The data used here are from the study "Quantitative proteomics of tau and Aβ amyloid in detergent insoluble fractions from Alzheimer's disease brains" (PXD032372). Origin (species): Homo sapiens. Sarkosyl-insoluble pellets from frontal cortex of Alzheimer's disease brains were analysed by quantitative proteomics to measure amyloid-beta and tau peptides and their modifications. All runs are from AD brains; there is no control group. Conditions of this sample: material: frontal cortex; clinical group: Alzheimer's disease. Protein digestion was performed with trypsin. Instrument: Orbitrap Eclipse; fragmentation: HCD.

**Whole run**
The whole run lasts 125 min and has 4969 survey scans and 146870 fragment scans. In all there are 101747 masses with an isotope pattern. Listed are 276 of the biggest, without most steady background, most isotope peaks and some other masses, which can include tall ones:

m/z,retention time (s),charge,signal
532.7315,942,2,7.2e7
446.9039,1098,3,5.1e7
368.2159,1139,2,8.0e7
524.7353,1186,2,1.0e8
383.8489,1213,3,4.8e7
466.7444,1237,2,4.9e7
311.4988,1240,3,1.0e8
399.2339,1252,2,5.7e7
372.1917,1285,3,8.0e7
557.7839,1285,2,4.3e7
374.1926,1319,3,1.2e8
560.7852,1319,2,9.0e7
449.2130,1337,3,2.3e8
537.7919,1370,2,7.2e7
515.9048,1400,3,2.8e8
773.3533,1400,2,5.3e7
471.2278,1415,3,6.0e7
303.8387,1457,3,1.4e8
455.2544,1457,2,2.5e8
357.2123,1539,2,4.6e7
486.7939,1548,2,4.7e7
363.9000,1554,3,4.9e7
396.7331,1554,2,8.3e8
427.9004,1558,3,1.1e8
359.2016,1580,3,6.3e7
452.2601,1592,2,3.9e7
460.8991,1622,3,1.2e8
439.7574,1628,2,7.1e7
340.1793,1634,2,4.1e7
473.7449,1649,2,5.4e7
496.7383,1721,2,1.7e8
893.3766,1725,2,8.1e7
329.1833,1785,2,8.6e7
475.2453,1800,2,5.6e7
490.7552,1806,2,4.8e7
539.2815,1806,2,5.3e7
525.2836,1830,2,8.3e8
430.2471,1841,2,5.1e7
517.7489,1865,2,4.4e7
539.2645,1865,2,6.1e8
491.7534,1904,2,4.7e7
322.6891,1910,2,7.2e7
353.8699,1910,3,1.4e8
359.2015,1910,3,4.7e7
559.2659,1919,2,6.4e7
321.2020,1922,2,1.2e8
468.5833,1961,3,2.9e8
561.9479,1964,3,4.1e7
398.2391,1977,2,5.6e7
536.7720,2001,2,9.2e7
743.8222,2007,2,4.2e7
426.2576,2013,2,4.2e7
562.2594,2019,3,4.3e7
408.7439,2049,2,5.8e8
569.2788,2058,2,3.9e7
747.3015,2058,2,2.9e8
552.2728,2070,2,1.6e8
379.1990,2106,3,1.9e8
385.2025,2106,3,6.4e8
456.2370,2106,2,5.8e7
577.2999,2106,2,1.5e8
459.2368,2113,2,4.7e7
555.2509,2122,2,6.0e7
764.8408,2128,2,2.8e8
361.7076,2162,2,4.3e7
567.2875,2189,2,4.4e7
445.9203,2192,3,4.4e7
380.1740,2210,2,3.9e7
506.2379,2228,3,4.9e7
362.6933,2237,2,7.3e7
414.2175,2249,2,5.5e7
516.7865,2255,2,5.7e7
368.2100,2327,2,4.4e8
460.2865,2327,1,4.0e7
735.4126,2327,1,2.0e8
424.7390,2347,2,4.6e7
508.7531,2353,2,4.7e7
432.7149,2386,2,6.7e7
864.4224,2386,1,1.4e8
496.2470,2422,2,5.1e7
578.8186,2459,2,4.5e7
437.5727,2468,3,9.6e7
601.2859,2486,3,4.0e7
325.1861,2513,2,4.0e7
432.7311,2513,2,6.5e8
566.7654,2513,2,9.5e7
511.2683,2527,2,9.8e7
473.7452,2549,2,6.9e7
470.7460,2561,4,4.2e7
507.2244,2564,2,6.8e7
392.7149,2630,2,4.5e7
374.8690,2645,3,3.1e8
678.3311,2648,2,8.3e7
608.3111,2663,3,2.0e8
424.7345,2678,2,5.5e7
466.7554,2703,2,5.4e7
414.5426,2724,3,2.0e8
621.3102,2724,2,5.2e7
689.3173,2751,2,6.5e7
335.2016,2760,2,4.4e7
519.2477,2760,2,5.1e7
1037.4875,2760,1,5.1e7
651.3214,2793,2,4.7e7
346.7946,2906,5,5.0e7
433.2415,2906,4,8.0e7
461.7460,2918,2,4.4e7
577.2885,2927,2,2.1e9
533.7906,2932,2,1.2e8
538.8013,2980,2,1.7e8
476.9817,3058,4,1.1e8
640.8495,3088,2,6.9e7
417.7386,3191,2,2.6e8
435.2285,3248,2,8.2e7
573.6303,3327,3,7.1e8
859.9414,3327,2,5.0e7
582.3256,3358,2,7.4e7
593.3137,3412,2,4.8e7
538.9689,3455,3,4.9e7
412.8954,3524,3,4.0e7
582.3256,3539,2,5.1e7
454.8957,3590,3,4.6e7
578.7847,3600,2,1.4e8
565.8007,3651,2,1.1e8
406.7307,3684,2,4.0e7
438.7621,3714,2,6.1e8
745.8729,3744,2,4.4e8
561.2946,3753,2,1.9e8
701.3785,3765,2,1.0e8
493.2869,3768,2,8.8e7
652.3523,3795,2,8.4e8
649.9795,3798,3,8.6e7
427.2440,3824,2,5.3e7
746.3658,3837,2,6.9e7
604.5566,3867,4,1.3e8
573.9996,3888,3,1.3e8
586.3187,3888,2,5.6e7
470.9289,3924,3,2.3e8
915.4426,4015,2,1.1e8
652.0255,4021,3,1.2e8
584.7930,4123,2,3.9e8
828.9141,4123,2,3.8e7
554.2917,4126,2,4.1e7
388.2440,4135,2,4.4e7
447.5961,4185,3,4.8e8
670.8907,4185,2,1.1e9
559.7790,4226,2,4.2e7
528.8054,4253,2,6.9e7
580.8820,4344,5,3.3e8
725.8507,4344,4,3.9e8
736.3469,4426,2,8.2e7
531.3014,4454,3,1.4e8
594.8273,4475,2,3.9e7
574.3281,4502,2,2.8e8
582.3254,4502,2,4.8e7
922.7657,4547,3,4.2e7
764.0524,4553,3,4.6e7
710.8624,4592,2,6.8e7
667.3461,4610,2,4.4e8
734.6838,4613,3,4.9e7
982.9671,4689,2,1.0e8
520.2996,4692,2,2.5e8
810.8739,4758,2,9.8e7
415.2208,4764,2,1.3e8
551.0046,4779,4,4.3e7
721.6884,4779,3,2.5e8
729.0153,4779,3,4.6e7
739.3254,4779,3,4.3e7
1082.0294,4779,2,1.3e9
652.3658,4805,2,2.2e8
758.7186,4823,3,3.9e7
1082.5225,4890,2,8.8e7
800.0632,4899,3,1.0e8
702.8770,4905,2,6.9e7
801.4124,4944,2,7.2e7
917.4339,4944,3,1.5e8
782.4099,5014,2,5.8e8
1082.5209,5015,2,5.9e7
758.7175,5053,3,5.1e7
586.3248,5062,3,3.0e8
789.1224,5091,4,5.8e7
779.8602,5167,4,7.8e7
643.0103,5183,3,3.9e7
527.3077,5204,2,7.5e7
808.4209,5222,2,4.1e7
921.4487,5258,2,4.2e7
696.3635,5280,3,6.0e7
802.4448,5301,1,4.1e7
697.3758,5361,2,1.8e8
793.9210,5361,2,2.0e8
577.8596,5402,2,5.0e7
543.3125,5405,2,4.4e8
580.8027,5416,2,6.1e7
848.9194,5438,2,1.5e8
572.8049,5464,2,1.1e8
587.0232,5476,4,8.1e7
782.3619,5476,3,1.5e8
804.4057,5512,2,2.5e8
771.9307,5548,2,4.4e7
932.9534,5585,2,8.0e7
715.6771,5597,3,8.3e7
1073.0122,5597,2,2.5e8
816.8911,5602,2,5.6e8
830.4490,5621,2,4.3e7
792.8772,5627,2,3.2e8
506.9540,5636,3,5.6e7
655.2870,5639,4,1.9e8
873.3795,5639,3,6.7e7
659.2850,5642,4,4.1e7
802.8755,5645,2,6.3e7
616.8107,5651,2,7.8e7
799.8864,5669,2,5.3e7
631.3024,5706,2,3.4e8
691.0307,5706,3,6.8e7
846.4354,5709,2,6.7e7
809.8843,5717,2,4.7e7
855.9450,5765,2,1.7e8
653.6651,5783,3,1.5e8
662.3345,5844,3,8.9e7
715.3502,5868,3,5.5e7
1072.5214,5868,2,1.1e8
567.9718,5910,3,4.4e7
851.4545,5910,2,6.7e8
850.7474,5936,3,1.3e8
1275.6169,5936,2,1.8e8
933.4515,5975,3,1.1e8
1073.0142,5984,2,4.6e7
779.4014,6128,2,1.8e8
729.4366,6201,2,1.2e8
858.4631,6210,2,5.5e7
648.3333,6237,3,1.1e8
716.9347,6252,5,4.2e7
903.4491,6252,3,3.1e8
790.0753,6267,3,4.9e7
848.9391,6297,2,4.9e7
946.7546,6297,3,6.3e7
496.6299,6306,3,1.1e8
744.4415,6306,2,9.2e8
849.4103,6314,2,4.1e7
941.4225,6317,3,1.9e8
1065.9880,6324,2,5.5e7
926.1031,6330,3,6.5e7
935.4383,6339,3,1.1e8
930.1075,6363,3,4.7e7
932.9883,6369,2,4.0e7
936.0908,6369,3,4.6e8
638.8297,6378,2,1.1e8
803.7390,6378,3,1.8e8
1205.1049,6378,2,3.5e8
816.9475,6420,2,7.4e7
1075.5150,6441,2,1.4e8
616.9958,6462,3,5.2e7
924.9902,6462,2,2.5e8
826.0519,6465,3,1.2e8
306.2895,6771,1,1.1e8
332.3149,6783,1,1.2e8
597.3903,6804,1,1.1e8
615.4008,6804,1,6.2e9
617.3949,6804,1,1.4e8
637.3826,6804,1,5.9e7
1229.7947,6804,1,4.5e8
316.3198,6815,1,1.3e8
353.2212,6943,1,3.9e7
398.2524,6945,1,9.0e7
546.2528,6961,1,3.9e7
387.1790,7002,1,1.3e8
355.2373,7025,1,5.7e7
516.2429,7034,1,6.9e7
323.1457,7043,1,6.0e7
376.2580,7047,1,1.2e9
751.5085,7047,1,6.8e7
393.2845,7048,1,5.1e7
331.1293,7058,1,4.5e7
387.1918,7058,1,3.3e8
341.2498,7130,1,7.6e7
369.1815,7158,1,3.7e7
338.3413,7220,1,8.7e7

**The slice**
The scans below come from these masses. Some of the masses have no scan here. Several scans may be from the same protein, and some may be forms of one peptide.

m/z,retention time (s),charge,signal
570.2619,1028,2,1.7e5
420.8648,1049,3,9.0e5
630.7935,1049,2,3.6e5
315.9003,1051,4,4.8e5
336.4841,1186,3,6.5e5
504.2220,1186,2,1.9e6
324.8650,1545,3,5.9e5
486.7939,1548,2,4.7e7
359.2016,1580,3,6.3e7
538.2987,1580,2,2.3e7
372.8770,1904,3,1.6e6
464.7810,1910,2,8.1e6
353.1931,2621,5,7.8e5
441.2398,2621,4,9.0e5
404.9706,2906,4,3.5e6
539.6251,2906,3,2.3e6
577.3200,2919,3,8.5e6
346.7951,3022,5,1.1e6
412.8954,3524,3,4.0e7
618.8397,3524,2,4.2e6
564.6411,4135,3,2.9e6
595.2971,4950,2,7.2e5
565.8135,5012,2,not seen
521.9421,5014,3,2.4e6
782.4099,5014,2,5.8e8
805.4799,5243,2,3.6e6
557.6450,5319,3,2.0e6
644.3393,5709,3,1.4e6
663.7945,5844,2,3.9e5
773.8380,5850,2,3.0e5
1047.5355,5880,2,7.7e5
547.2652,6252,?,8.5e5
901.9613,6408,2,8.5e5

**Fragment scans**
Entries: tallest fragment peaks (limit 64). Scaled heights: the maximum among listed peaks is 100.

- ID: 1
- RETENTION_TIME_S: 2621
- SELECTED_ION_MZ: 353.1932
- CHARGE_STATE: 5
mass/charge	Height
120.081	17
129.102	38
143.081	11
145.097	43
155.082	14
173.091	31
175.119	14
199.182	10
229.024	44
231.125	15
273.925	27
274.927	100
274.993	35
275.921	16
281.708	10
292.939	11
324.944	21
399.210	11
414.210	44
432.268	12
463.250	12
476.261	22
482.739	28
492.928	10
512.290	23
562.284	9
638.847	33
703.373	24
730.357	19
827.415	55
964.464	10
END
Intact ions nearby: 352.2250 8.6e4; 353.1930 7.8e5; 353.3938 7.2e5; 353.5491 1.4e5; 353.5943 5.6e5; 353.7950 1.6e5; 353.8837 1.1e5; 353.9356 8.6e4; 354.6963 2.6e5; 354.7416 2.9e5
Peak annotations:
175.119 → y1+ +R
399.210 → y3+ +SH
512.290 → y4+ +I
730.357 → y5+ +W(diox)
827.415 → y6+ +P
414.210 → y6++
964.464 → y7+ +H
482.739 → y7++
638.847 → y10++ +ALK
703.373 → y11++ +E
492.928 → y12+++ +A
Candidate: ITAAEALKHPW(diox)ISHR
Confidence in the match: fairly confident
From: Calcium/calmodulin-dependent protein kinase type II subunit alpha (CAMK2A, Q9UQM7)

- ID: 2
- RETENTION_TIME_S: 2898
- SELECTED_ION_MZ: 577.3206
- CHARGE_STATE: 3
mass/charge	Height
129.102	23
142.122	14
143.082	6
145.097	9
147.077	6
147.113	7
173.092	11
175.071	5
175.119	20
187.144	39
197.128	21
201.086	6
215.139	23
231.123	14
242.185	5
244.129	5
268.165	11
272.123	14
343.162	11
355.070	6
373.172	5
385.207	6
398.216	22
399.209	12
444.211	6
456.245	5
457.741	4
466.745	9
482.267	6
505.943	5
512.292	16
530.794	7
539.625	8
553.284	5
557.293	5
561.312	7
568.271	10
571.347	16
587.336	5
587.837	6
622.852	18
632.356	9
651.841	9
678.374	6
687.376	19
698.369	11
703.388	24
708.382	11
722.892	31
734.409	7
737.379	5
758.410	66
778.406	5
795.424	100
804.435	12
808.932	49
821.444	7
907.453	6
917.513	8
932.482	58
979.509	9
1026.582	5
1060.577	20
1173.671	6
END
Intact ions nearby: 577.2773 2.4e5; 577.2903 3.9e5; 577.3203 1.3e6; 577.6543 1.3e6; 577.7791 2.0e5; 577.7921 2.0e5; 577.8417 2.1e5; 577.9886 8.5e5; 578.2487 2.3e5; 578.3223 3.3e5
Relative to scan 1, this peptide measures about 31.99 Da lighter. The peaks in common include that scan's y1+, y3+ and y4+. Moved by the same mass, divided by the ion's charge: scan 1's y5+ to 698.369, y6+ to 795.424, y6++ to 398.216, y7+ to 932.482, y7++ to 466.745.
Peak annotations:
175.119 → y1+ +R
399.209 → y3+ +SH
512.292 → y4+ +I
698.369 → y5+ +W
795.424 → y6+ +P
398.216 → y6++
932.482 → y7+ +H
466.745 → y7++
1060.577 → y8+ +K
530.794 → y8++
1173.671 → y9+ +L
587.336 → y9++
622.852 → y10++ +A
687.376 → y11++ +E
722.892 → y12++ +A
482.267 → y12+++
758.410 → y13++ +A
505.943 → y13+++
808.932 → y14++ +T
539.625 → y14+++
215.139 → b2+ +IT
557.293 → b6+
457.741 → y7-H2O++
678.374 → y11-H2O++
197.128 → b2-H2O+
268.165 → b3-H2O+
917.513 → b9-H2O+
187.144 → a2+
143.082 → AA internal
145.097 → TA-CO internal
173.092 → TA internal
201.086 → AE internal
242.185 → LK internal
244.129 → TAA internal
272.123 → AAE internal
343.162 → AAEA internal
373.172 → TAAE internal
385.207 → AEAL internal
587.837 → y9++ 13C
Candidate: ITAAEALKHPWISHR
Confidence in the match: confident
From: Calcium/calmodulin-dependent protein kinase type II subunit alpha (CAMK2A, Q9UQM7)
Probable second peptide in the scan: SSGTSYPDVLK (2+, m/z 577.29): y1+ 147.113, b2+ 175.071, y5+ 571.347, y6+ 734.409, y7+ 821.444, y9+ 979.509

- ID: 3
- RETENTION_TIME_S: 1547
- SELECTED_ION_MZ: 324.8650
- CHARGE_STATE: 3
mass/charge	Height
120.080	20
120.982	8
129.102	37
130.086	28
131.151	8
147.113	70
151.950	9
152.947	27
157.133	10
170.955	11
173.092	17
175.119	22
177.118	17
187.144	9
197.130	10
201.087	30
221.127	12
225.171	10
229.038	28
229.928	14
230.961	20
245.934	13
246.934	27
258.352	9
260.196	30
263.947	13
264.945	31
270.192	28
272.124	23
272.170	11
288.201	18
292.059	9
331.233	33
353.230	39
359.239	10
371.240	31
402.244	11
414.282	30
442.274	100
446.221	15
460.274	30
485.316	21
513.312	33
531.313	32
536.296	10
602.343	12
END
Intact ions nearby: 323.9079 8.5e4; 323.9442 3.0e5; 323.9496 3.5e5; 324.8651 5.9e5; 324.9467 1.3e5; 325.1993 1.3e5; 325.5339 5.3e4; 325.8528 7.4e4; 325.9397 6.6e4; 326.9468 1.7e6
Peak annotations:
147.113 → y1+ +K
260.196 → y2+ +L
331.233 → y3+ +A
460.274 → y4+ +E
531.313 → y5+ +A
602.343 → y6+ +A
270.192 → b2+ +RI
371.240 → b3+ +T
442.274 → b4+ +A
513.312 → b5+ +A
129.102 → y1-H2O+
130.086 → y1-NH3+
353.230 → b3-H2O+
177.118 → b3-H2O++
414.282 → a4+
485.316 → a5+
173.092 → TA internal
201.087 → AE internal
272.124 → AAE internal
Candidate: RITAAEALK
Confidence in the match: confident
From: Calcium/calmodulin-dependent protein kinase type II subunit alpha (CAMK2A, Q9UQM7)

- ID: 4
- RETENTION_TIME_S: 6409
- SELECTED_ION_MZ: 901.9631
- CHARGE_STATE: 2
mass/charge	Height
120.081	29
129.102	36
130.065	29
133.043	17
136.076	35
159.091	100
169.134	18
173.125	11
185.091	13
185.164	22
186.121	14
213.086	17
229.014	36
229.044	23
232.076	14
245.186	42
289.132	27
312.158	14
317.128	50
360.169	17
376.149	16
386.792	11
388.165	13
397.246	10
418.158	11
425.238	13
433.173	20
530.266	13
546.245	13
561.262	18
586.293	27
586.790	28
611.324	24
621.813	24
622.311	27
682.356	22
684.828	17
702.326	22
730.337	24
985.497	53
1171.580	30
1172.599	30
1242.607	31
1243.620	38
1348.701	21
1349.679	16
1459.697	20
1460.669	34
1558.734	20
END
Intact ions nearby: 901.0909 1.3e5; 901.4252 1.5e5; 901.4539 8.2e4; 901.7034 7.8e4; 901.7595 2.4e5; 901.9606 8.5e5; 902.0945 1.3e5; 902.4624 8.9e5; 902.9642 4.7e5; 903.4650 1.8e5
Peak annotations:
245.186 → y2+ +IL
213.086 → b2+ +DP
376.149 → b3+ +Y
433.173 → b4+ +G
561.262 → b5+ +K
985.497 → b9+
1171.580 → b10+ +W
586.293 → b10++
1242.607 → b11+ +A
621.813 → b11++
730.337 → b13++ +C(cam)G
1558.734 → b14+ +V
185.091 → a2+
312.158 → PVD internal
317.128 → C(cam)GV internal
388.165 → AC(cam)GV internal
425.238 → PVDI internal
682.356 → PVDIWA internal
133.043 → imm. C(cam)
136.076 → imm. Y
159.091 → imm. W
586.790 → b10++ 13C
622.311 → b11++ 13C
1243.620 → b11+ 13C
Candidate: DPYGKPVDIWAC(cam)GVIL
Confidence in the match: tentative
Runners-up: DPYGKPVDLWAC(cam)GVIL, tentative
From: Calcium/calmodulin-dependent protein kinase type II subunit alpha (CAMK2A, Q9UQM7) (or a close relative)

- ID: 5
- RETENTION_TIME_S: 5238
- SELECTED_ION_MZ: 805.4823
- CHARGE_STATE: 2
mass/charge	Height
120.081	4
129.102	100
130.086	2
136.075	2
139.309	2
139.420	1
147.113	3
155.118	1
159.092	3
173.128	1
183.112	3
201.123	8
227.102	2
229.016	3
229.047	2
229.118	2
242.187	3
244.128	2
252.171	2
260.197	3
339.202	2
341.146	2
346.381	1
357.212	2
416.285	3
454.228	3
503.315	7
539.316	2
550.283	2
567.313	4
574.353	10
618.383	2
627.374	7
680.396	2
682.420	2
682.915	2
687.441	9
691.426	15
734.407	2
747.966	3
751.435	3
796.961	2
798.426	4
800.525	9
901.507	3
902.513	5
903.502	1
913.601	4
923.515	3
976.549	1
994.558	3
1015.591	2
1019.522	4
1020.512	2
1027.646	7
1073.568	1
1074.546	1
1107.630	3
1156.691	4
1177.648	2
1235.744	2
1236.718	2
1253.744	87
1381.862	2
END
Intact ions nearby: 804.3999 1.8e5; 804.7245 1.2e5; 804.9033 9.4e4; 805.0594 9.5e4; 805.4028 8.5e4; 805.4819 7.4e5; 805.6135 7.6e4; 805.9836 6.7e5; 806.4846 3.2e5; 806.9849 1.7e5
Peak annotations:
147.113 → y1+ +K
260.197 → y2+ +L
416.285 → y3+ +K(fo)
503.315 → y4+ +S
574.353 → y5+ +A
687.441 → y6+ +L
800.525 → y7+ +L
913.601 → y8+ +L
1027.646 → y9+ +N
1156.691 → y10+ +E
1253.744 → y11+ +P
627.374 → y11++
1381.862 → y12+ +K
691.426 → y12++
747.966 → y13++ +L
229.118 → b2+ +DL
357.212 → b3+ +K
923.515 → b8+
1107.630 → b10+ +LA
129.102 → y1-H2O+
130.086 → y1-NH3+
242.187 → y2-H2O+
1235.744 → y11-H2O+
1236.718 → y11-NH3+
618.383 → y11-H2O++
682.420 → y12-H2O++
682.915 → y12-NH3++
339.202 → b3-H2O+
1177.648 → b11-NH3+
201.123 → a2+
796.961 → precursor-NH3++
227.102 → PE internal
244.128 → SK(fo) internal
341.146 → PEN internal
454.228 → PENL internal
567.313 → PENLL internal
680.396 → PENLLL internal
Candidate: DLKPENLLLASK(fo)LK
Confidence in the match: leaning
Runners-up: DLKPENLLLAS(fo)KLK, doubtful
From: Calcium/calmodulin-dependent protein kinase type II subunit alpha (CAMK2A, Q9UQM7)

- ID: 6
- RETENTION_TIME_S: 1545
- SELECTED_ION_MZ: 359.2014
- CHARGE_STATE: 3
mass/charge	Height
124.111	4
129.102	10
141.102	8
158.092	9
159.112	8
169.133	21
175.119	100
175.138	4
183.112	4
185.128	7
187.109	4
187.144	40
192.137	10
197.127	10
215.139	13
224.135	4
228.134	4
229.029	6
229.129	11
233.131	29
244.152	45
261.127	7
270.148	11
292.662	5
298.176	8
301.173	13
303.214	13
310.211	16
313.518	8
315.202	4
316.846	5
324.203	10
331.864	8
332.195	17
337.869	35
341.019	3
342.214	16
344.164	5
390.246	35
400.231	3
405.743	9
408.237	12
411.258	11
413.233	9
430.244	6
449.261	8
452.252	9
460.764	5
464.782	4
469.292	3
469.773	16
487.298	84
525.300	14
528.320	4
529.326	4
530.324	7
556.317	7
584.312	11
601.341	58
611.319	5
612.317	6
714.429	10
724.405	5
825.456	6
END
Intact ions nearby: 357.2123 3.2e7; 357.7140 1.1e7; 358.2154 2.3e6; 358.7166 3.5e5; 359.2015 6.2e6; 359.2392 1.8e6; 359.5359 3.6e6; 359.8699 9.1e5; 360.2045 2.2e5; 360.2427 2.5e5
Peak annotations:
175.119 → y1+ +R
303.214 → y2+ +K
390.246 → y3+ +S
487.298 → y4+ +P
244.152 → y4++
601.341 → y5+ +N
301.173 → y5++
714.429 → y6+ +I
408.237 → y7++ +T
464.782 → y8++ +L
261.127 → b2+ +M(ox)L
158.092 → y1-NH3+
469.292 → y4-H2O+
584.312 → y5-NH3+
292.662 → y5-NH3++
197.127 → b2-CH4SO+
298.176 → b3-CH4SO+
344.164 → b3-H2O+
411.258 → b4-CH4SO+
525.300 → b5-CH4SO+
233.131 → a2+
337.869 → precursor-CH4SO+++
187.144 → LT-CO internal
215.139 → LT internal
228.134 → IN internal
Candidate: M(ox)LTINPSKR
Confidence in the match: confident
From: Calcium/calmodulin-dependent protein kinase type II subunit alpha (CAMK2A, Q9UQM7)

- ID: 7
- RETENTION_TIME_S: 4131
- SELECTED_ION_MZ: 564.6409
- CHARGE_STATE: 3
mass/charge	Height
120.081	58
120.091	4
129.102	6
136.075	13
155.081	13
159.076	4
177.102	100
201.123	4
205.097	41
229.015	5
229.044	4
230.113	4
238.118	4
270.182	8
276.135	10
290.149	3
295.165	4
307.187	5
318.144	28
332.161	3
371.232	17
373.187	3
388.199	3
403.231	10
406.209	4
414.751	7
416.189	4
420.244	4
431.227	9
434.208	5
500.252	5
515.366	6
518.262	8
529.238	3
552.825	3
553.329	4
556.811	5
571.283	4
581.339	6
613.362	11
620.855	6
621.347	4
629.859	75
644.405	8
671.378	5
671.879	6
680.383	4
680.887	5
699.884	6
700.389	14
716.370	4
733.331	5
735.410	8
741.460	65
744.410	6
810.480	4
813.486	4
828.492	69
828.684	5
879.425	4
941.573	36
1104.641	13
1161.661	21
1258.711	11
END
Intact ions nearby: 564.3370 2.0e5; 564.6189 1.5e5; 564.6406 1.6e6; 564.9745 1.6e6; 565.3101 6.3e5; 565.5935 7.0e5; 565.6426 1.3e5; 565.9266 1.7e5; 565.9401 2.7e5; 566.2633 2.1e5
Peak annotations:
515.366 → y4+
644.405 → y5+ +E
741.460 → y6+ +P
371.232 → y6++
828.492 → y7+ +S
414.751 → y7++
941.573 → y8+ +L
1104.641 → y9+ +Y
552.825 → y9++
1161.661 → y10+ +G
581.339 → y10++
1258.711 → y11+ +P
629.859 → y11++
680.383 → y12++ +T
744.410 → y14++ +AG
205.097 → b2+ +GF
276.135 → b3+ +A
434.208 → b5+ +GT
129.102 → y1-H2O+
810.480 → y7-H2O+
620.855 → y11-H2O++
621.347 → y11-NH3++
671.378 → y12-H2O++
671.879 → y12-NH3++
699.884 → y13-H2O++
700.389 → y13-NH3++
735.410 → y14-H2O++
416.189 → b5-H2O+
733.331 → b8-H2O+
177.102 → a2+
406.209 → a5+
155.081 → PG internal
159.076 → GT internal
201.123 → LS internal
230.113 → AGT internal
318.144 → PGY internal
431.227 → PGYL internal
518.262 → PGYLS internal
120.081 → imm. F
136.075 → imm. Y
553.329 → y9++ 13C
680.887 → y12++ 13C
Candidate: GFAGTPGYLSPEVLRK
Confidence in the match: confident
From: Calcium/calmodulin-dependent protein kinase type II subunit alpha (CAMK2A, Q9UQM7) (or a close relative)

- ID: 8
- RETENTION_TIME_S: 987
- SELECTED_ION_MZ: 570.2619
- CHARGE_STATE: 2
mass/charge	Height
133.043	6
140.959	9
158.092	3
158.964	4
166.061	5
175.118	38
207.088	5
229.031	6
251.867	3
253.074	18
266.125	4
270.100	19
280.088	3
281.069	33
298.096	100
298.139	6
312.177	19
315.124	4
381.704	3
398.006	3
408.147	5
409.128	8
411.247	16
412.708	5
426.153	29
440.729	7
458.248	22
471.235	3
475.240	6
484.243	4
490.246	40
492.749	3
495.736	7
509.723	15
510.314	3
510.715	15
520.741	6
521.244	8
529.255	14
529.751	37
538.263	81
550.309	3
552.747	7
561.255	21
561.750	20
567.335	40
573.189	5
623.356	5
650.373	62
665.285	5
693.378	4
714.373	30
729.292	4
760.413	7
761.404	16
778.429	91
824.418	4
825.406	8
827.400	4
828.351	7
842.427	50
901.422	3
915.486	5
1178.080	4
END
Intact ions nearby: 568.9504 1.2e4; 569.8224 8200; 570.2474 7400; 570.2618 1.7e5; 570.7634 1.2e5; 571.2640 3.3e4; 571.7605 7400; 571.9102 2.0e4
Peak annotations:
175.118 → y1+ +R
312.177 → y2+ +H
411.247 → y3+ +V
510.314 → y4+ +V
567.335 → y5+ +G
714.373 → y6+ +M(ox)
842.427 → y7+ +Q
490.246 → y8++ +H
298.096 → b2+ +C(cam)H
426.153 → b3+ +Q
573.189 → b4+ +M(ox)
828.351 → b7+ +GVV
158.092 → y1-NH3+
550.309 → y5-NH3+
650.373 → y6-CH4SO+
778.429 → y7-CH4SO+
825.406 → y7-NH3+
915.486 → y8-CH4SO+
458.248 → y8-CH4SO++
280.088 → b2-H2O+
408.147 → b3-H2O+
409.128 → b3-NH3+
665.285 → b6-CH4SO+
133.043 → a1+
270.100 → a2+
538.263 → precursor-CH4SO++
561.255 → precursor-H2O++
561.750 → precursor-NH3++
266.125 → HQ internal
Candidate: C(cam)HQM(ox)GVVHR
Confidence in the match: confident
From: Calcium/calmodulin-dependent protein kinase type II subunit alpha (CAMK2A, Q9UQM7) (or a close relative)

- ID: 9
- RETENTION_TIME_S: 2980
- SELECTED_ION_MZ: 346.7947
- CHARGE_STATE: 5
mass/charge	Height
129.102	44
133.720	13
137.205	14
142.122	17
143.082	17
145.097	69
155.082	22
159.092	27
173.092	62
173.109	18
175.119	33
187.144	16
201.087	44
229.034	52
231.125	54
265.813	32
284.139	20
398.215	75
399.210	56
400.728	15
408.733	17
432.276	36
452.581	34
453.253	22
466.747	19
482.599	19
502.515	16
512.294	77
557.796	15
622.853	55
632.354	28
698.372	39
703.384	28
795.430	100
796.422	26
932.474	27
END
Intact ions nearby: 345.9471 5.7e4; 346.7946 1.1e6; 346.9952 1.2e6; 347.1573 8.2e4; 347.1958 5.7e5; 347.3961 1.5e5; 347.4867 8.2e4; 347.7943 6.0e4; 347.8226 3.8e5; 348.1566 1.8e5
The same neutral mass as scan 2, in a different charge state. Recurring here: scan 2's y1+, y3+, y4+, y5+, y6+, y6++, y7++ and y10++.
Peak annotations:
175.119 → y1+ +R
399.210 → y3+ +SH
512.294 → y4+ +I
698.372 → y5+ +W
795.430 → y6+ +P
398.215 → y6++
265.813 → y6+++
466.747 → y7++ +H
622.853 → y10++ +ALK
187.144 → a2+
143.082 → AA internal
145.097 → TA-CO internal
155.082 → TA-H2O internal
173.092 → TA internal
201.087 → AE internal
284.139 → PW internal
159.092 → imm. W
Candidate: ITAAEALKHPWISHR
Confidence in the match: confident
From: Calcium/calmodulin-dependent protein kinase type II subunit alpha (CAMK2A, Q9UQM7)

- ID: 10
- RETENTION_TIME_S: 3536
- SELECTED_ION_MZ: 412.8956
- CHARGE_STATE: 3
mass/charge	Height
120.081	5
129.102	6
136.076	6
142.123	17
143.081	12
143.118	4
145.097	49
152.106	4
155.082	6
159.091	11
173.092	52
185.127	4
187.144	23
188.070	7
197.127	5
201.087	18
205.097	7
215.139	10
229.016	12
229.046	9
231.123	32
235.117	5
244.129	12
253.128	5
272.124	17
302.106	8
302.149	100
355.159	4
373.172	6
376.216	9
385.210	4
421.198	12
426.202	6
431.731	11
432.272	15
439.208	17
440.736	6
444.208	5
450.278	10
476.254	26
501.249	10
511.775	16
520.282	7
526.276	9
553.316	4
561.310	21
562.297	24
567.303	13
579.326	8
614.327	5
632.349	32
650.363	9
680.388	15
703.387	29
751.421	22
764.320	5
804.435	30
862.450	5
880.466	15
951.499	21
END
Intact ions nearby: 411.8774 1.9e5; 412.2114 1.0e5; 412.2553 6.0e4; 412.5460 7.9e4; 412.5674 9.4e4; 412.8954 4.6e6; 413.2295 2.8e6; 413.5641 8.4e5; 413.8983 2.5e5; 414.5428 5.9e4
Compared with scan 9, the neutral mass is about 493.27 Da lighter. Shifted by that mass, divided by the ion's charge: that scan's y5+ to 205.097 (y1+ here), y6+ to 302.149 (y2+ here), y10++ to 376.216 (y6++ here).
Peak annotations:
205.097 → y1+ +W
302.149 → y2+ +P
439.208 → y3+ +H
567.303 → y4+ +K
680.388 → y5+ +L
751.421 → y6+ +A
376.216 → y6++
880.466 → y7+ +E
440.736 → y7++
951.499 → y8+ +A
476.254 → y8++
511.775 → y9++ +A
562.297 → y10++ +T
215.139 → b2+ +IT
421.198 → y3-H2O+
862.450 → y7-H2O+
431.731 → y7-H2O++
197.127 → b2-H2O+
187.144 → a2+
143.081 → AA internal
145.097 → TA-CO internal
155.082 → TA-H2O internal
173.092 → TA internal
185.127 → AL internal
201.087 → AE internal
235.117 → HP internal
244.129 → TAA internal
272.124 → AAE internal
373.172 → TAAE internal
385.210 → AEAL internal
450.278 → ALKH internal
159.091 → imm. W
Candidate: ITAAEALKHPW
Confidence in the match: confident
From: Calcium/calmodulin-dependent protein kinase type II subunit alpha (CAMK2A, Q9UQM7)

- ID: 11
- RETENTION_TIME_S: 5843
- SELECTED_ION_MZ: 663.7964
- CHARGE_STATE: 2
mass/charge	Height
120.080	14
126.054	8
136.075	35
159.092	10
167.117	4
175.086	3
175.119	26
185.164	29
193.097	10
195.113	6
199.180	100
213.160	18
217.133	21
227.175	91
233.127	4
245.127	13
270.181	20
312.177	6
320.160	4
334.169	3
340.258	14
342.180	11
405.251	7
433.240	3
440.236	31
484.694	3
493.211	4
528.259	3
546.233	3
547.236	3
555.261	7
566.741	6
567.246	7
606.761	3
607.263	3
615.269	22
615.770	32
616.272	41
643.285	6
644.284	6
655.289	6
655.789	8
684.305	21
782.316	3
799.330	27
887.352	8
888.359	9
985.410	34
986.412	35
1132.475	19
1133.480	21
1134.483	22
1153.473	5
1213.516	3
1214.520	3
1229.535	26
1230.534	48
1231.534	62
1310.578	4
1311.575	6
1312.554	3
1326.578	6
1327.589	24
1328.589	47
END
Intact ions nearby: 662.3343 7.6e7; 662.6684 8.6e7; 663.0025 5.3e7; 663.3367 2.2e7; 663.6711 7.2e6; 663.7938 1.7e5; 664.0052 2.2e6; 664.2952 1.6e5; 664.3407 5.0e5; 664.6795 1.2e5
Peak annotations:
175.119 → y1+ +R
312.177 → y2+ +H
440.236 → y3+ +Q
555.261 → y4+ +D
684.305 → y5+ +E
799.330 → y6+ +D
985.410 → y7+ +W
493.211 → y7++
1132.475 → y8+ +F
566.741 → y8++
1229.535 → y9+ +P
615.269 → y9++
195.113 → b2+ +PP
342.180 → b3+ +F
528.259 → b4+ +W
643.285 → b5+ +D
887.352 → b7+ +ED
484.694 → y7-NH3++
606.761 → y9-NH3++
167.117 → a2+
1326.578 → precursor+
546.233 → PFWD internal
120.080 → imm. F
159.092 → imm. W
567.246 → y8++ 13C
607.263 → y9-NH3++ 13C
615.770 → y9++ 13C
616.272 → y9++ 13C2
986.412 → y7+ 13C
1133.480 → y8+ 13C
1134.483 → y8+ 13C2
Candidate: PPFWDEDQHR
Confidence in the match: confident
From: Calcium/calmodulin-dependent protein kinase type II subunit alpha (CAMK2A, Q9UQM7) (or a close relative)

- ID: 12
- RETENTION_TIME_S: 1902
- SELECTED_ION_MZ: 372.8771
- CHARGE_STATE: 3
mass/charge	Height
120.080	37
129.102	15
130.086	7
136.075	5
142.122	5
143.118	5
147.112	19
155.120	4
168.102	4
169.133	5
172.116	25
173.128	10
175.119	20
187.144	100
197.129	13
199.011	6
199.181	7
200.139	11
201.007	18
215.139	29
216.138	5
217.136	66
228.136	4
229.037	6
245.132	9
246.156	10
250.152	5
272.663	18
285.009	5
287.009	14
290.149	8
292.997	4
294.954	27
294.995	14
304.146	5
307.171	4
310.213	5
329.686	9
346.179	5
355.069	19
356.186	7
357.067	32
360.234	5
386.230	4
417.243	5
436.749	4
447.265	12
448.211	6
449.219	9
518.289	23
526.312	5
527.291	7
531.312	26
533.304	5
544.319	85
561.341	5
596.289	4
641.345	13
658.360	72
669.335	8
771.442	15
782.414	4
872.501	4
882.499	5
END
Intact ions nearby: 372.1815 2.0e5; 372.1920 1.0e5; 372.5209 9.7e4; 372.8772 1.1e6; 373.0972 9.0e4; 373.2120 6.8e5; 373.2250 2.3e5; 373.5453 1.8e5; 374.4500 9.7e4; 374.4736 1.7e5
Peak annotations:
175.119 → y1+ +R
360.234 → y2+ +K(cam)
447.265 → y3+ +S
544.319 → y4+ +P
272.663 → y4++
658.360 → y5+ +N
329.686 → y5++
771.442 → y6+ +I
386.230 → y6++
872.501 → y7+ +T
436.749 → y7++
245.132 → b2+ +ML
346.179 → b3+ +T
526.312 → y4-H2O+
527.291 → y4-NH3+
641.345 → y5-NH3+
217.136 → a2+
Candidate: MLTINPSK(cam)R
Confidence in the match: fairly confident
From: Calcium/calmodulin-dependent protein kinase type II subunit alpha (CAMK2A, Q9UQM7)

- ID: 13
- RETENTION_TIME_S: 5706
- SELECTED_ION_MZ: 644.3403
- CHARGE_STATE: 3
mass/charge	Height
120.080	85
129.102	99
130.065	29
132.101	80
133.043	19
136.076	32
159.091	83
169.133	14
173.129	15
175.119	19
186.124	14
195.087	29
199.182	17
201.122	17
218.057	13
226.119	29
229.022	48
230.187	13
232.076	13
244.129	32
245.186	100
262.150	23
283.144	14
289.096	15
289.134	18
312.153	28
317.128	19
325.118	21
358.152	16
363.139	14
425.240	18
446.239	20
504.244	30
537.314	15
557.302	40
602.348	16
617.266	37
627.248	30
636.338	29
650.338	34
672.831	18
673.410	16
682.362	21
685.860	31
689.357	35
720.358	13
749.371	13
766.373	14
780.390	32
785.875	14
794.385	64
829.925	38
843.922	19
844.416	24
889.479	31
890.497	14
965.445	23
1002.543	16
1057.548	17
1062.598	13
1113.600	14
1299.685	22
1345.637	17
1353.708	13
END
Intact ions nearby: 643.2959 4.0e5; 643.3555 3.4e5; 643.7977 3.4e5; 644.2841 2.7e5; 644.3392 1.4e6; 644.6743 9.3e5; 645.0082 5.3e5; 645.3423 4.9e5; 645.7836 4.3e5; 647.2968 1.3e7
Peak annotations:
132.101 → y1+ +L
245.186 → y2+ +I
244.129 → b2+ +KD
504.244 → b4+ +PY
689.357 → b6+ +GK
1113.600 → b10+
557.302 → b10++
1299.685 → b11+ +W
650.338 → b11++
685.860 → b12++ +A
794.385 → b14++ +C(cam)G
843.922 → b15++ +V
226.119 → b2-H2O+
1353.708 → b12-NH3+
785.875 → b14-NH3++
289.096 → AC(cam)G internal
312.153 → PVD internal
317.128 → C(cam)GV internal
425.240 → PVDI internal
446.239 → PYGK internal
133.043 → imm. C(cam)
136.076 → imm. Y
159.091 → imm. W
844.416 → b15++ 13C
Candidate: KDPYGKPVDIWAC(cam)GVIL
Confidence in the match: tentative
Runners-up: KDPYGKPVDLWAC(cam)GVIL, tentative
From: Calcium/calmodulin-dependent protein kinase type II subunit alpha (CAMK2A, Q9UQM7) (or a close relative)

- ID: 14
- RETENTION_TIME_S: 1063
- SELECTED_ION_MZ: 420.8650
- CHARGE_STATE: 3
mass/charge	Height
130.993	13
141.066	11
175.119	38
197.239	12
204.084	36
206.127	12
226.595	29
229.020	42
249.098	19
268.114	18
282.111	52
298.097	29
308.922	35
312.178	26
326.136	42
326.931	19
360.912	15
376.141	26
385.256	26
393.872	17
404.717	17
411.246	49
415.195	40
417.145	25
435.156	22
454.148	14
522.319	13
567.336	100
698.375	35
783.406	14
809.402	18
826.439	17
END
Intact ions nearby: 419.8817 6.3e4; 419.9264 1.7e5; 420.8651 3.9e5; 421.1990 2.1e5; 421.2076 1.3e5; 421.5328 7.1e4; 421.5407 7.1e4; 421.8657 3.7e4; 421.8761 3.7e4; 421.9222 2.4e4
Against scan 8, the neutral mass is about 121.06 Da heavier. The peaks in common include scan 8's y1+, y2+, y3+ and y5+.
Peak annotations:
175.119 → y1+ +R
312.178 → y2+ +H
411.246 → y3+ +V
206.127 → y3++
567.336 → y5+ +GV
698.375 → y6+ +M
826.439 → y7+ +Q
298.097 → b2+ +HC(cam)
435.156 → b3+ +H
282.111 → b4++ +Q
376.141 → b6++ +MG
809.402 → y7-NH3+
417.145 → b3-H2O+
415.195 → precursor-NH3+++
Candidate: HC(cam)HQMGVVHR
Confidence in the match: confident
From: Calcium/calmodulin-dependent protein kinase type II subunit alpha (CAMK2A, Q9UQM7) (or a close relative)

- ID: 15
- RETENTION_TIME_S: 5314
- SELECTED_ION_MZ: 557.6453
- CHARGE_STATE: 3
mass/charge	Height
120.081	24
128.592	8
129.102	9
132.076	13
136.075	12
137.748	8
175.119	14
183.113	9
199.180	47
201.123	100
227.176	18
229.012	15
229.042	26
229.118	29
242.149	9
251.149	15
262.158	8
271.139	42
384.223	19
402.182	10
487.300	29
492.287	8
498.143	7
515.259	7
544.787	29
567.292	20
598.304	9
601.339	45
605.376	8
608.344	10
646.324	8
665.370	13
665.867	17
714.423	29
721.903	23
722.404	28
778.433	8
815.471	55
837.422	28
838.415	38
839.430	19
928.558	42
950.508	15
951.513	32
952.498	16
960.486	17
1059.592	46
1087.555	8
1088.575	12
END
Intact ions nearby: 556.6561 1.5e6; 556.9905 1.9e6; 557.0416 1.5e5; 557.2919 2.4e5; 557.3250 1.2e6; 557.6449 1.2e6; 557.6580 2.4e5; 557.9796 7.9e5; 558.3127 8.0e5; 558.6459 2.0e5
Compared with scan 6, this peptide measures about 595.33 Da heavier. Recurring here: scan 6's y1+, y4+, y5+ and y6+.
Peak annotations:
175.119 → y1+ +R
487.300 → y4+ +PSK
601.339 → y5+ +N
714.423 → y6+ +I
815.471 → y7+ +T
928.558 → y8+ +L
1059.592 → y9+ +M
608.344 → y10++ +K(fo)
665.370 → y11++ +N
721.903 → y12++ +I
229.118 → b2+ +DL
839.430 → b7-NH3+
201.123 → a2+
199.180 → LI-CO internal
227.176 → LI internal
271.139 → NK(fo) internal
384.223 → INK(fo) internal
402.182 → NK(fo)M internal
515.259 → INK(fo)M internal
665.867 → y11++ 13C
722.404 → y12++ 13C
Candidate: DLINK(fo)MLTINPSKR
Confidence in the match: fairly confident
From: Calcium/calmodulin-dependent protein kinase type II subunit alpha (CAMK2A, Q9UQM7)

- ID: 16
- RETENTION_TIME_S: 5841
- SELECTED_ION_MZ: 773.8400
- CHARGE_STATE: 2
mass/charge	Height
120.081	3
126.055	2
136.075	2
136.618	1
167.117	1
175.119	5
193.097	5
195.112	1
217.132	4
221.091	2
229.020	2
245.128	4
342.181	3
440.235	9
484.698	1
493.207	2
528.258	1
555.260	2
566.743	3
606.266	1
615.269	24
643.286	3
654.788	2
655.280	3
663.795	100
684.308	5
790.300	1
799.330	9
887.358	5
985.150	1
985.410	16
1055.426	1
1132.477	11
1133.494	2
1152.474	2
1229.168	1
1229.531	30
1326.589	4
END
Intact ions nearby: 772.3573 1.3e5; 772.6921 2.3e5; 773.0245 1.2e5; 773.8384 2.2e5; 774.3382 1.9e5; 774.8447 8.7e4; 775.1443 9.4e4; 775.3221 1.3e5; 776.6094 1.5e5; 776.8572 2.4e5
Compared with scan 11, the neutral mass is about 220.09 Da heavier. The peaks in common include that scan's y5+, y6+, y7+, y7++, y8+, y8++, y9+ and y9++.
Peak annotations:
175.119 → y1+ +R
440.235 → y3+ +QH
555.260 → y4+ +D
684.308 → y5+ +E
799.330 → y6+ +D
985.410 → y7+ +W
493.207 → y7++
1132.477 → y8+ +F
566.743 → y8++
1229.531 → y9+ +P
615.269 → y9++
1326.589 → y10+ +P
663.795 → y10++
221.091 → b2+ +GY
484.698 → y7-NH3++
606.266 → y9-H2O++
654.788 → y10-H2O++
655.280 → y10-NH3++
193.097 → a2+
167.117 → PP-CO internal
195.112 → PP internal
217.132 → PF-CO internal
245.128 → PF internal
342.181 → PPF internal
528.258 → PPFW internal
643.286 → PPFWD internal
790.300 → PFWDED internal
120.081 → imm. F
136.075 → imm. Y
Candidate: GYPPFWDEDQHR
Confidence in the match: confident
From: Calcium/calmodulin-dependent protein kinase type II subunit alpha (CAMK2A, Q9UQM7) (or a close relative)

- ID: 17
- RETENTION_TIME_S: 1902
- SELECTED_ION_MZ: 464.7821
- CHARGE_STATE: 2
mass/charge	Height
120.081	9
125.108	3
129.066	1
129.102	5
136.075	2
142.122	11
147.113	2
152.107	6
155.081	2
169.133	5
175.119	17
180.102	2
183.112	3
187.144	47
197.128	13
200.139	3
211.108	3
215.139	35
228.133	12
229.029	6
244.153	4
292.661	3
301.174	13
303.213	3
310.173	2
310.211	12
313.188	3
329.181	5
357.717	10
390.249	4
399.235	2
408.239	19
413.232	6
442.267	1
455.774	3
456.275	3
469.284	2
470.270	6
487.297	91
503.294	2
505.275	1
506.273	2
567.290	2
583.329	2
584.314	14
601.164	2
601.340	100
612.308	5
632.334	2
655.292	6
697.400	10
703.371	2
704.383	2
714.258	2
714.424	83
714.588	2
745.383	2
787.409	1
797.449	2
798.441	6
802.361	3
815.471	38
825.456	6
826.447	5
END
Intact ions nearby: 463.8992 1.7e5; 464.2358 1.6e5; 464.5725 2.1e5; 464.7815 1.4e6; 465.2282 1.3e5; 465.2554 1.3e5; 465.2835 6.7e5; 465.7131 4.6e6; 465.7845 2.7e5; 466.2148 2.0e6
Against scan 6, this peptide measures about 147.03 Da lighter. Shared peaks include scan 6's y2+, y3+, y4+, y4++, y5+, y5++, y6+ and y7++.
Peak annotations:
175.119 → y1+ +R
303.213 → y2+ +K
390.249 → y3+ +S
487.297 → y4+ +P
244.153 → y4++
601.340 → y5+ +N
301.174 → y5++
714.424 → y6+ +I
357.717 → y6++
815.471 → y7+ +T
408.239 → y7++
215.139 → b2+ +LT
442.267 → b4+ +IN
469.284 → y4-H2O+
470.270 → y4-NH3+
583.329 → y5-H2O+
584.314 → y5-NH3+
292.661 → y5-NH3++
697.400 → y6-NH3+
798.441 → y7-NH3+
399.235 → y7-H2O++
197.128 → b2-H2O+
310.211 → b3-H2O+
187.144 → a2+
455.774 → precursor-H2O++
200.139 → IN-CO internal
228.133 → IN internal
313.188 → PSK internal
329.181 → TIN internal
456.275 → precursor-H2O++ 13C
Candidate: LTINPSKR
Confidence in the match: confident
From: Calcium/calmodulin-dependent protein kinase type II subunit alpha (CAMK2A, Q9UQM7)

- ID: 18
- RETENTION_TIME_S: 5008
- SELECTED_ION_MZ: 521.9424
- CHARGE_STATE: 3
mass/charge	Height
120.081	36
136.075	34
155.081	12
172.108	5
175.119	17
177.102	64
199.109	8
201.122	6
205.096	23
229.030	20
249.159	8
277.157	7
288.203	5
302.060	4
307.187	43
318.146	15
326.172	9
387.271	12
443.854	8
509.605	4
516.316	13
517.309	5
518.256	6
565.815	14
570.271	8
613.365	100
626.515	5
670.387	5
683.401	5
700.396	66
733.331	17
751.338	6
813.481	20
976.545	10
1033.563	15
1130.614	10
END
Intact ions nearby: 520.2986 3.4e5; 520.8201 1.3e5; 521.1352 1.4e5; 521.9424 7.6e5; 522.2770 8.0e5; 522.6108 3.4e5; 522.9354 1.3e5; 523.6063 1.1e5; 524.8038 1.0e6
Against scan 7, the neutral mass is about 128.10 Da lighter. The peaks in common include that scan's b2+. Moved by the same mass, divided by the ion's charge: that scan's y4+ to 387.271 (y3+ here), y5+ to 516.316 (y4+ here), y6+ to 613.365 (y5+ here), y6++ to 307.187 (y5++ here), y7+ to 700.396 (y6+ here).
Peak annotations:
175.119 → y1+ +R
288.203 → y2+ +L
387.271 → y3+ +V
516.316 → y4+ +E
613.365 → y5+ +P
307.187 → y5++
700.396 → y6+ +S
813.481 → y7+ +L
976.545 → y8+ +Y
1033.563 → y9+ +G
1130.614 → y10+ +P
565.815 → y10++
205.096 → b2+ +GF
751.338 → b8+
570.271 → b7-H2O+
733.331 → b8-H2O+
177.102 → a2+
155.081 → PG internal
199.109 → TP internal
201.122 → LS internal
318.146 → PGY internal
326.172 → PEV internal
518.256 → PGYLS internal
120.081 → imm. F
136.075 → imm. Y
Candidate: GFAGTPGYLSPEVLR
Confidence in the match: confident
From: Calcium/calmodulin-dependent protein kinase type II subunit alpha (CAMK2A, Q9UQM7) (or a close relative)

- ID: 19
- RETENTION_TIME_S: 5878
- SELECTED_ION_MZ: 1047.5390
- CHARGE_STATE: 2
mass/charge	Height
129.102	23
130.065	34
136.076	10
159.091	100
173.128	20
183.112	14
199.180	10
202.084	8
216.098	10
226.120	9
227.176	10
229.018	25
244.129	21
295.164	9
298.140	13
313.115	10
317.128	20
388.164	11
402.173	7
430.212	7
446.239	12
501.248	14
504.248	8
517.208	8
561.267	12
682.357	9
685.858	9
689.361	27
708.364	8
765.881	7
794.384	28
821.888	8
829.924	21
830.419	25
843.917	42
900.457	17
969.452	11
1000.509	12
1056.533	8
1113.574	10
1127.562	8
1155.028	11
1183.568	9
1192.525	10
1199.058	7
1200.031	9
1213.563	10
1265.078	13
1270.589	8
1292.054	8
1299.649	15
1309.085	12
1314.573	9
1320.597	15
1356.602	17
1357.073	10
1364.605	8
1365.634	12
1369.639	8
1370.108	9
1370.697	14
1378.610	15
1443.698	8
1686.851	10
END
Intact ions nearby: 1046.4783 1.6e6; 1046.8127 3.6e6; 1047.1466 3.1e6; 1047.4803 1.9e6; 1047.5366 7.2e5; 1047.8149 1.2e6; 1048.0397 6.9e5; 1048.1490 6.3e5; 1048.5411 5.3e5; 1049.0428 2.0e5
Peak annotations:
295.164 → y2+ +LY
244.129 → b2+ +KD
504.248 → b4+ +PY
561.267 → b5+ +G
689.361 → b6+ +K
1000.509 → b9+ +PVD
1370.697 → b12+ +IWA
685.858 → b12++
765.881 → b13++ +C(cam)
794.384 → b14++ +G
843.917 → b15++ +V
900.457 → b16++ +I
226.120 → b2-H2O+
317.128 → C(cam)GV internal
388.164 → AC(cam)GV internal
430.212 → C(cam)GVI internal
446.239 → PYGK internal
682.357 → PVDIWA internal
136.076 → imm. Y
159.091 → imm. W
Candidate: KDPYGKPVDIWAC(cam)GVILY
Confidence in the match: tentative
Runners-up: KDPYGKPVDLWAC(cam)GVILY, tentative
From: Calcium/calmodulin-dependent protein kinase type II subunit alpha (CAMK2A, Q9UQM7) (or a close relative)

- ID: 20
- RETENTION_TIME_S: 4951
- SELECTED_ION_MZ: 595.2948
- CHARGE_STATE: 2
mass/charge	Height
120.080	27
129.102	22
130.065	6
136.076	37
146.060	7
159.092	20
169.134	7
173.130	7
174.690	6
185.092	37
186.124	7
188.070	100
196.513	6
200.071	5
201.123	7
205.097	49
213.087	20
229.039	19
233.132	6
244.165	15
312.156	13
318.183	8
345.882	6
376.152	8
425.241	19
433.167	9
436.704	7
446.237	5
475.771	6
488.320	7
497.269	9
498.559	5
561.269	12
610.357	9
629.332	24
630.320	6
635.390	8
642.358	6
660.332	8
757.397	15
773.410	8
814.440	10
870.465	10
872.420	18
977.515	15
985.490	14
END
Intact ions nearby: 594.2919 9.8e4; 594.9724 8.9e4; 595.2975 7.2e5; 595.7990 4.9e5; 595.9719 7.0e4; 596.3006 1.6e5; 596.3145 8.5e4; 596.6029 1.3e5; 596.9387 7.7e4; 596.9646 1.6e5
Peak annotations:
205.097 → y1+ +W
318.183 → y2+ +I
629.332 → y5+ +PVD
814.440 → y7+ +GK
977.515 → y8+ +Y
213.087 → b2+ +DP
376.152 → b3+ +Y
433.167 → b4+ +G
561.269 → b5+ +K
757.397 → b7+ +PV
872.420 → b8+ +D
436.704 → b8++
985.490 → b9+ +I
185.092 → a2+
186.124 → GK internal
312.156 → PVD internal
425.241 → PVDI internal
136.076 → imm. Y
159.092 → imm. W
Candidate: DPYGKPVDIW
Confidence in the match: tentative
Runners-up: DPYGKPVDLW, tentative
From: Calcium/calmodulin-dependent protein kinase type II subunit alpha (CAMK2A, Q9UQM7) (or a close relative)

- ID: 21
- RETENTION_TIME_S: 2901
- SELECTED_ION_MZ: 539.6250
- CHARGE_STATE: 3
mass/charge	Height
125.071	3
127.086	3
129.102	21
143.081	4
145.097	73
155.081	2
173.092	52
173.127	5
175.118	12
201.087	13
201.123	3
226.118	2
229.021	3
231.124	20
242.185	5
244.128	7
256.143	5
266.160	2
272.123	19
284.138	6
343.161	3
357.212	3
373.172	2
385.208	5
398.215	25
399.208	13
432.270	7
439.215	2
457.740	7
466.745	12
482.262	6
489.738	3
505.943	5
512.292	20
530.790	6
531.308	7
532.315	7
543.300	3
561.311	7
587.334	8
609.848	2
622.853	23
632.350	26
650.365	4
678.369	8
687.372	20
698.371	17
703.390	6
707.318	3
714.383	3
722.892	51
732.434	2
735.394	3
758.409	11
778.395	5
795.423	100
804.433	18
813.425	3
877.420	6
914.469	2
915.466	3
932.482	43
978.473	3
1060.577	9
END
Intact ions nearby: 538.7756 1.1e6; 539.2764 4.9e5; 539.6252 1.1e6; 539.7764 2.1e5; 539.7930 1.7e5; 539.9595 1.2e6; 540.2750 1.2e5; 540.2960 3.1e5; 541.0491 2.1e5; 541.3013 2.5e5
Compared with scan 9, the neutral mass is about 113.08 Da lighter. Recurring here: scan 9's y1+, y3+, y4+, y5+, y6+, y6++, y7++ and y10++.
Peak annotations:
175.118 → y1+ +R
399.208 → y3+ +SH
512.292 → y4+ +I
698.371 → y5+ +W
795.423 → y6+ +P
398.215 → y6++
932.482 → y7+ +H
466.745 → y7++
1060.577 → y8+ +K
530.790 → y8++
587.334 → y9++ +L
622.853 → y10++ +A
687.372 → y11++ +E
722.892 → y12++ +A
482.262 → y12+++
758.409 → y13++ +A
505.943 → y13+++
173.092 → b2+ +TA
244.128 → b3+ +A
373.172 → b4+ +E
778.395 → y6-NH3+
914.469 → y7-H2O+
457.740 → y7-H2O++
678.369 → y11-H2O++
714.383 → y12-NH3++
155.081 → b2-H2O+
226.118 → b3-H2O+
804.433 → b8-H2O+
145.097 → a2+
143.081 → AA internal
173.127 → IS-CO internal
201.087 → AE internal
201.123 → IS internal
242.185 → LK internal
256.143 → PW-CO internal
266.160 → KH internal
272.123 → AAE internal
284.138 → PW internal
343.161 → AAEA internal
385.208 → AEAL internal
Candidate: TAAEALKHPWISHR
Confidence in the match: confident
From: Calcium/calmodulin-dependent protein kinase type II subunit alpha (CAMK2A, Q9UQM7)

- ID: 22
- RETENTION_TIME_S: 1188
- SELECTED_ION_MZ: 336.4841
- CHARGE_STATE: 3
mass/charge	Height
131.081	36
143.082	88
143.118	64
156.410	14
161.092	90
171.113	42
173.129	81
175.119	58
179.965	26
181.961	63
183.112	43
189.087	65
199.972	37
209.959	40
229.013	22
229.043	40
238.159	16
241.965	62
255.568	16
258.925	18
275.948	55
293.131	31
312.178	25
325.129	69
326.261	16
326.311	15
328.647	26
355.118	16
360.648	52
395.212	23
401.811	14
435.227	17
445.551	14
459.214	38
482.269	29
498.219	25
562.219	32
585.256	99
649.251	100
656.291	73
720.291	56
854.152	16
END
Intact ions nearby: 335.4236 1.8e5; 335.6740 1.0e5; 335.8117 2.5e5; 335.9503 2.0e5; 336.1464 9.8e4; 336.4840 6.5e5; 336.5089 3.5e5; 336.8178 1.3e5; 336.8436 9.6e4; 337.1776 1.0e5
Peak annotations:
175.119 → y1+ +R
312.178 → y2+ +H
459.214 → y3+ +M(ox)
562.219 → y4+ +C
649.251 → y5+ +S
325.129 → y5++
720.291 → y6+ +A
360.648 → y6++
189.087 → b2+ +ST
395.212 → y3-CH4SO+
585.256 → y5-CH4SO+
293.131 → y5-CH4SO++
656.291 → y6-CH4SO+
328.647 → y6-CH4SO++
161.092 → a2+
Candidate: STVASCM(ox)HR
Confidence in the match: confident
From: Calcium/calmodulin-dependent protein kinase type II subunit alpha (CAMK2A, Q9UQM7)

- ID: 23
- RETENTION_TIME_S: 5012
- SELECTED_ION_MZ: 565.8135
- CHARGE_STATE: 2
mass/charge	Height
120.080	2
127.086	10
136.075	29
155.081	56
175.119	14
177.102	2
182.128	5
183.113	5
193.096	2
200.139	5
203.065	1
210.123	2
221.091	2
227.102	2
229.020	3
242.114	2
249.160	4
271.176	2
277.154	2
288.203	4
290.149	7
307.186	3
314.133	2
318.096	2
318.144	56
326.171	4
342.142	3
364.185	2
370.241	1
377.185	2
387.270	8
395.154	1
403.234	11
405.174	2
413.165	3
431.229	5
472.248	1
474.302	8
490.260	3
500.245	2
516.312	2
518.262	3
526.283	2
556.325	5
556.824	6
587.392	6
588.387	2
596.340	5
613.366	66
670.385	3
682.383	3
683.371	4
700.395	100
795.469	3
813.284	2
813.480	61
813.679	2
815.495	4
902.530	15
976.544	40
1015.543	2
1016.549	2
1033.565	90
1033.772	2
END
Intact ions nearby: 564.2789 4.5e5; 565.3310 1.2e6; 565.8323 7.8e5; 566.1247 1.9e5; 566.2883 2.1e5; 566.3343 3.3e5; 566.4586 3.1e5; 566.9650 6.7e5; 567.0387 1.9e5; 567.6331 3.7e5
Compared with scan 18, this peptide measures about 433.19 Da lighter. The peaks in common include that scan's y3+, y4+, y5+, y5++, y6+, y7+, y8+ and y9+. Moved by the same mass: scan 18's b8+ to 318.144 (b3+ here).
Peak annotations:
175.119 → y1+ +R
288.203 → y2+ +L
387.270 → y3+ +V
516.312 → y4+ +E
613.366 → y5+ +P
307.186 → y5++
700.395 → y6+ +S
813.480 → y7+ +L
976.544 → y8+ +Y
1033.565 → y9+ +G
155.081 → b2+ +PG
318.144 → b3+ +Y
431.229 → b4+ +L
518.262 → b5+ +S
271.176 → y2-NH3+
370.241 → y3-NH3+
596.340 → y5-NH3+
682.383 → y6-H2O+
683.371 → y6-NH3+
795.469 → y7-H2O+
500.245 → b5-H2O+
127.086 → a2+
290.149 → a3+
403.234 → a4+
193.096 → GY-CO internal
221.091 → GY internal
227.102 → PE internal
249.160 → YL-CO internal
277.154 → YL internal
314.133 → SPE internal
326.171 → PEV internal
364.185 → YLS internal
136.075 → imm. Y
Candidate: PGYLSPEVLR
Confidence in the match: confident
From: Calcium/calmodulin-dependent protein kinase type II subunit alpha (CAMK2A, Q9UQM7) (or a close relative)

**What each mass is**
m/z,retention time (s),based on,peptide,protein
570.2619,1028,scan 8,C(cam)HQM(ox)GVVHR,CAMK2A (or a close relative)
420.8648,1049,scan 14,HC(cam)HQMGVVHR,CAMK2A (or a close relative)
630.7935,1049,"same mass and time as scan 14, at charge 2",HC(cam)HQMGVVHR,CAMK2A (or a close relative)
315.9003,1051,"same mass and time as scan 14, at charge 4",HC(cam)HQMGVVHR,CAMK2A (or a close relative)
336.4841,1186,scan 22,STVASCM(ox)HR,CAMK2A
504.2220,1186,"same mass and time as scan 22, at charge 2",STVASCM(ox)HR,CAMK2A
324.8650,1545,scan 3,RITAAEALK,CAMK2A
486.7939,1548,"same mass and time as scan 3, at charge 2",RITAAEALK,CAMK2A
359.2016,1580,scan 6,M(ox)LTINPSKR,CAMK2A
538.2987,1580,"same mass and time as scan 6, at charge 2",M(ox)LTINPSKR,CAMK2A
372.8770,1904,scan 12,MLTINPSK(cam)R,CAMK2A
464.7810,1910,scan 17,LTINPSKR,CAMK2A
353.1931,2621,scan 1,ITAAEALKHPW(diox)ISHR,CAMK2A
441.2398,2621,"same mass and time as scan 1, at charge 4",ITAAEALKHPW(diox)ISHR,CAMK2A
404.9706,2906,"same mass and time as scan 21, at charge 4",TAAEALKHPWISHR,CAMK2A
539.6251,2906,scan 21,TAAEALKHPWISHR,CAMK2A
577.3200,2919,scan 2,ITAAEALKHPWISHR,CAMK2A
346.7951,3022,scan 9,ITAAEALKHPWISHR,CAMK2A
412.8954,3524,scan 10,ITAAEALKHPW,CAMK2A
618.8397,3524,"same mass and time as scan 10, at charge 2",ITAAEALKHPW,CAMK2A
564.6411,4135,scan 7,GFAGTPGYLSPEVLRK,CAMK2A (or a close relative)
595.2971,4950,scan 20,DPYGKPVDIW (I or L uncertain),CAMK2A (or a close relative)
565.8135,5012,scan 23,PGYLSPEVLR,CAMK2A (or a close relative)
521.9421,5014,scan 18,GFAGTPGYLSPEVLR,CAMK2A (or a close relative)
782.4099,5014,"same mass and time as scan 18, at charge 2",GFAGTPGYLSPEVLR,CAMK2A (or a close relative)
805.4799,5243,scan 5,DLKPENLLLASK(fo)LK (site uncertain),CAMK2A
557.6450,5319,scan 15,DLINK(fo)MLTINPSKR,CAMK2A
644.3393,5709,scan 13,KDPYGKPVDIWAC(cam)GVIL (I or L uncertain),CAMK2A (or a close relative)
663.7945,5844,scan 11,PPFWDEDQHR,CAMK2A (or a close relative)
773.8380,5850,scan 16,GYPPFWDEDQHR,CAMK2A (or a close relative)
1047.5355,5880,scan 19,KDPYGKPVDIWAC(cam)GVILY (I or L uncertain),CAMK2A (or a close relative)
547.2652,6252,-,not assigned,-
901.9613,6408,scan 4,DPYGKPVDIWAC(cam)GVIL (I or L uncertain),CAMK2A (or a close relative)

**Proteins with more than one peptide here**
- Scans 1, 2, 3, 4, 5, 6, 7, 8, 9, 10, 11, 12, 13, 14, 15, 16, 17, 18, 19, 20, 21, 22 and 23: 20 peptides of Calcium/calmodulin-dependent protein kinase type II subunit alpha (CAMK2A, Q9UQM7). These scans cover residues 125-148, 172-204, 209-220 and 246-283 of its 478 residues. 11 of the peptides could also come from a close relative.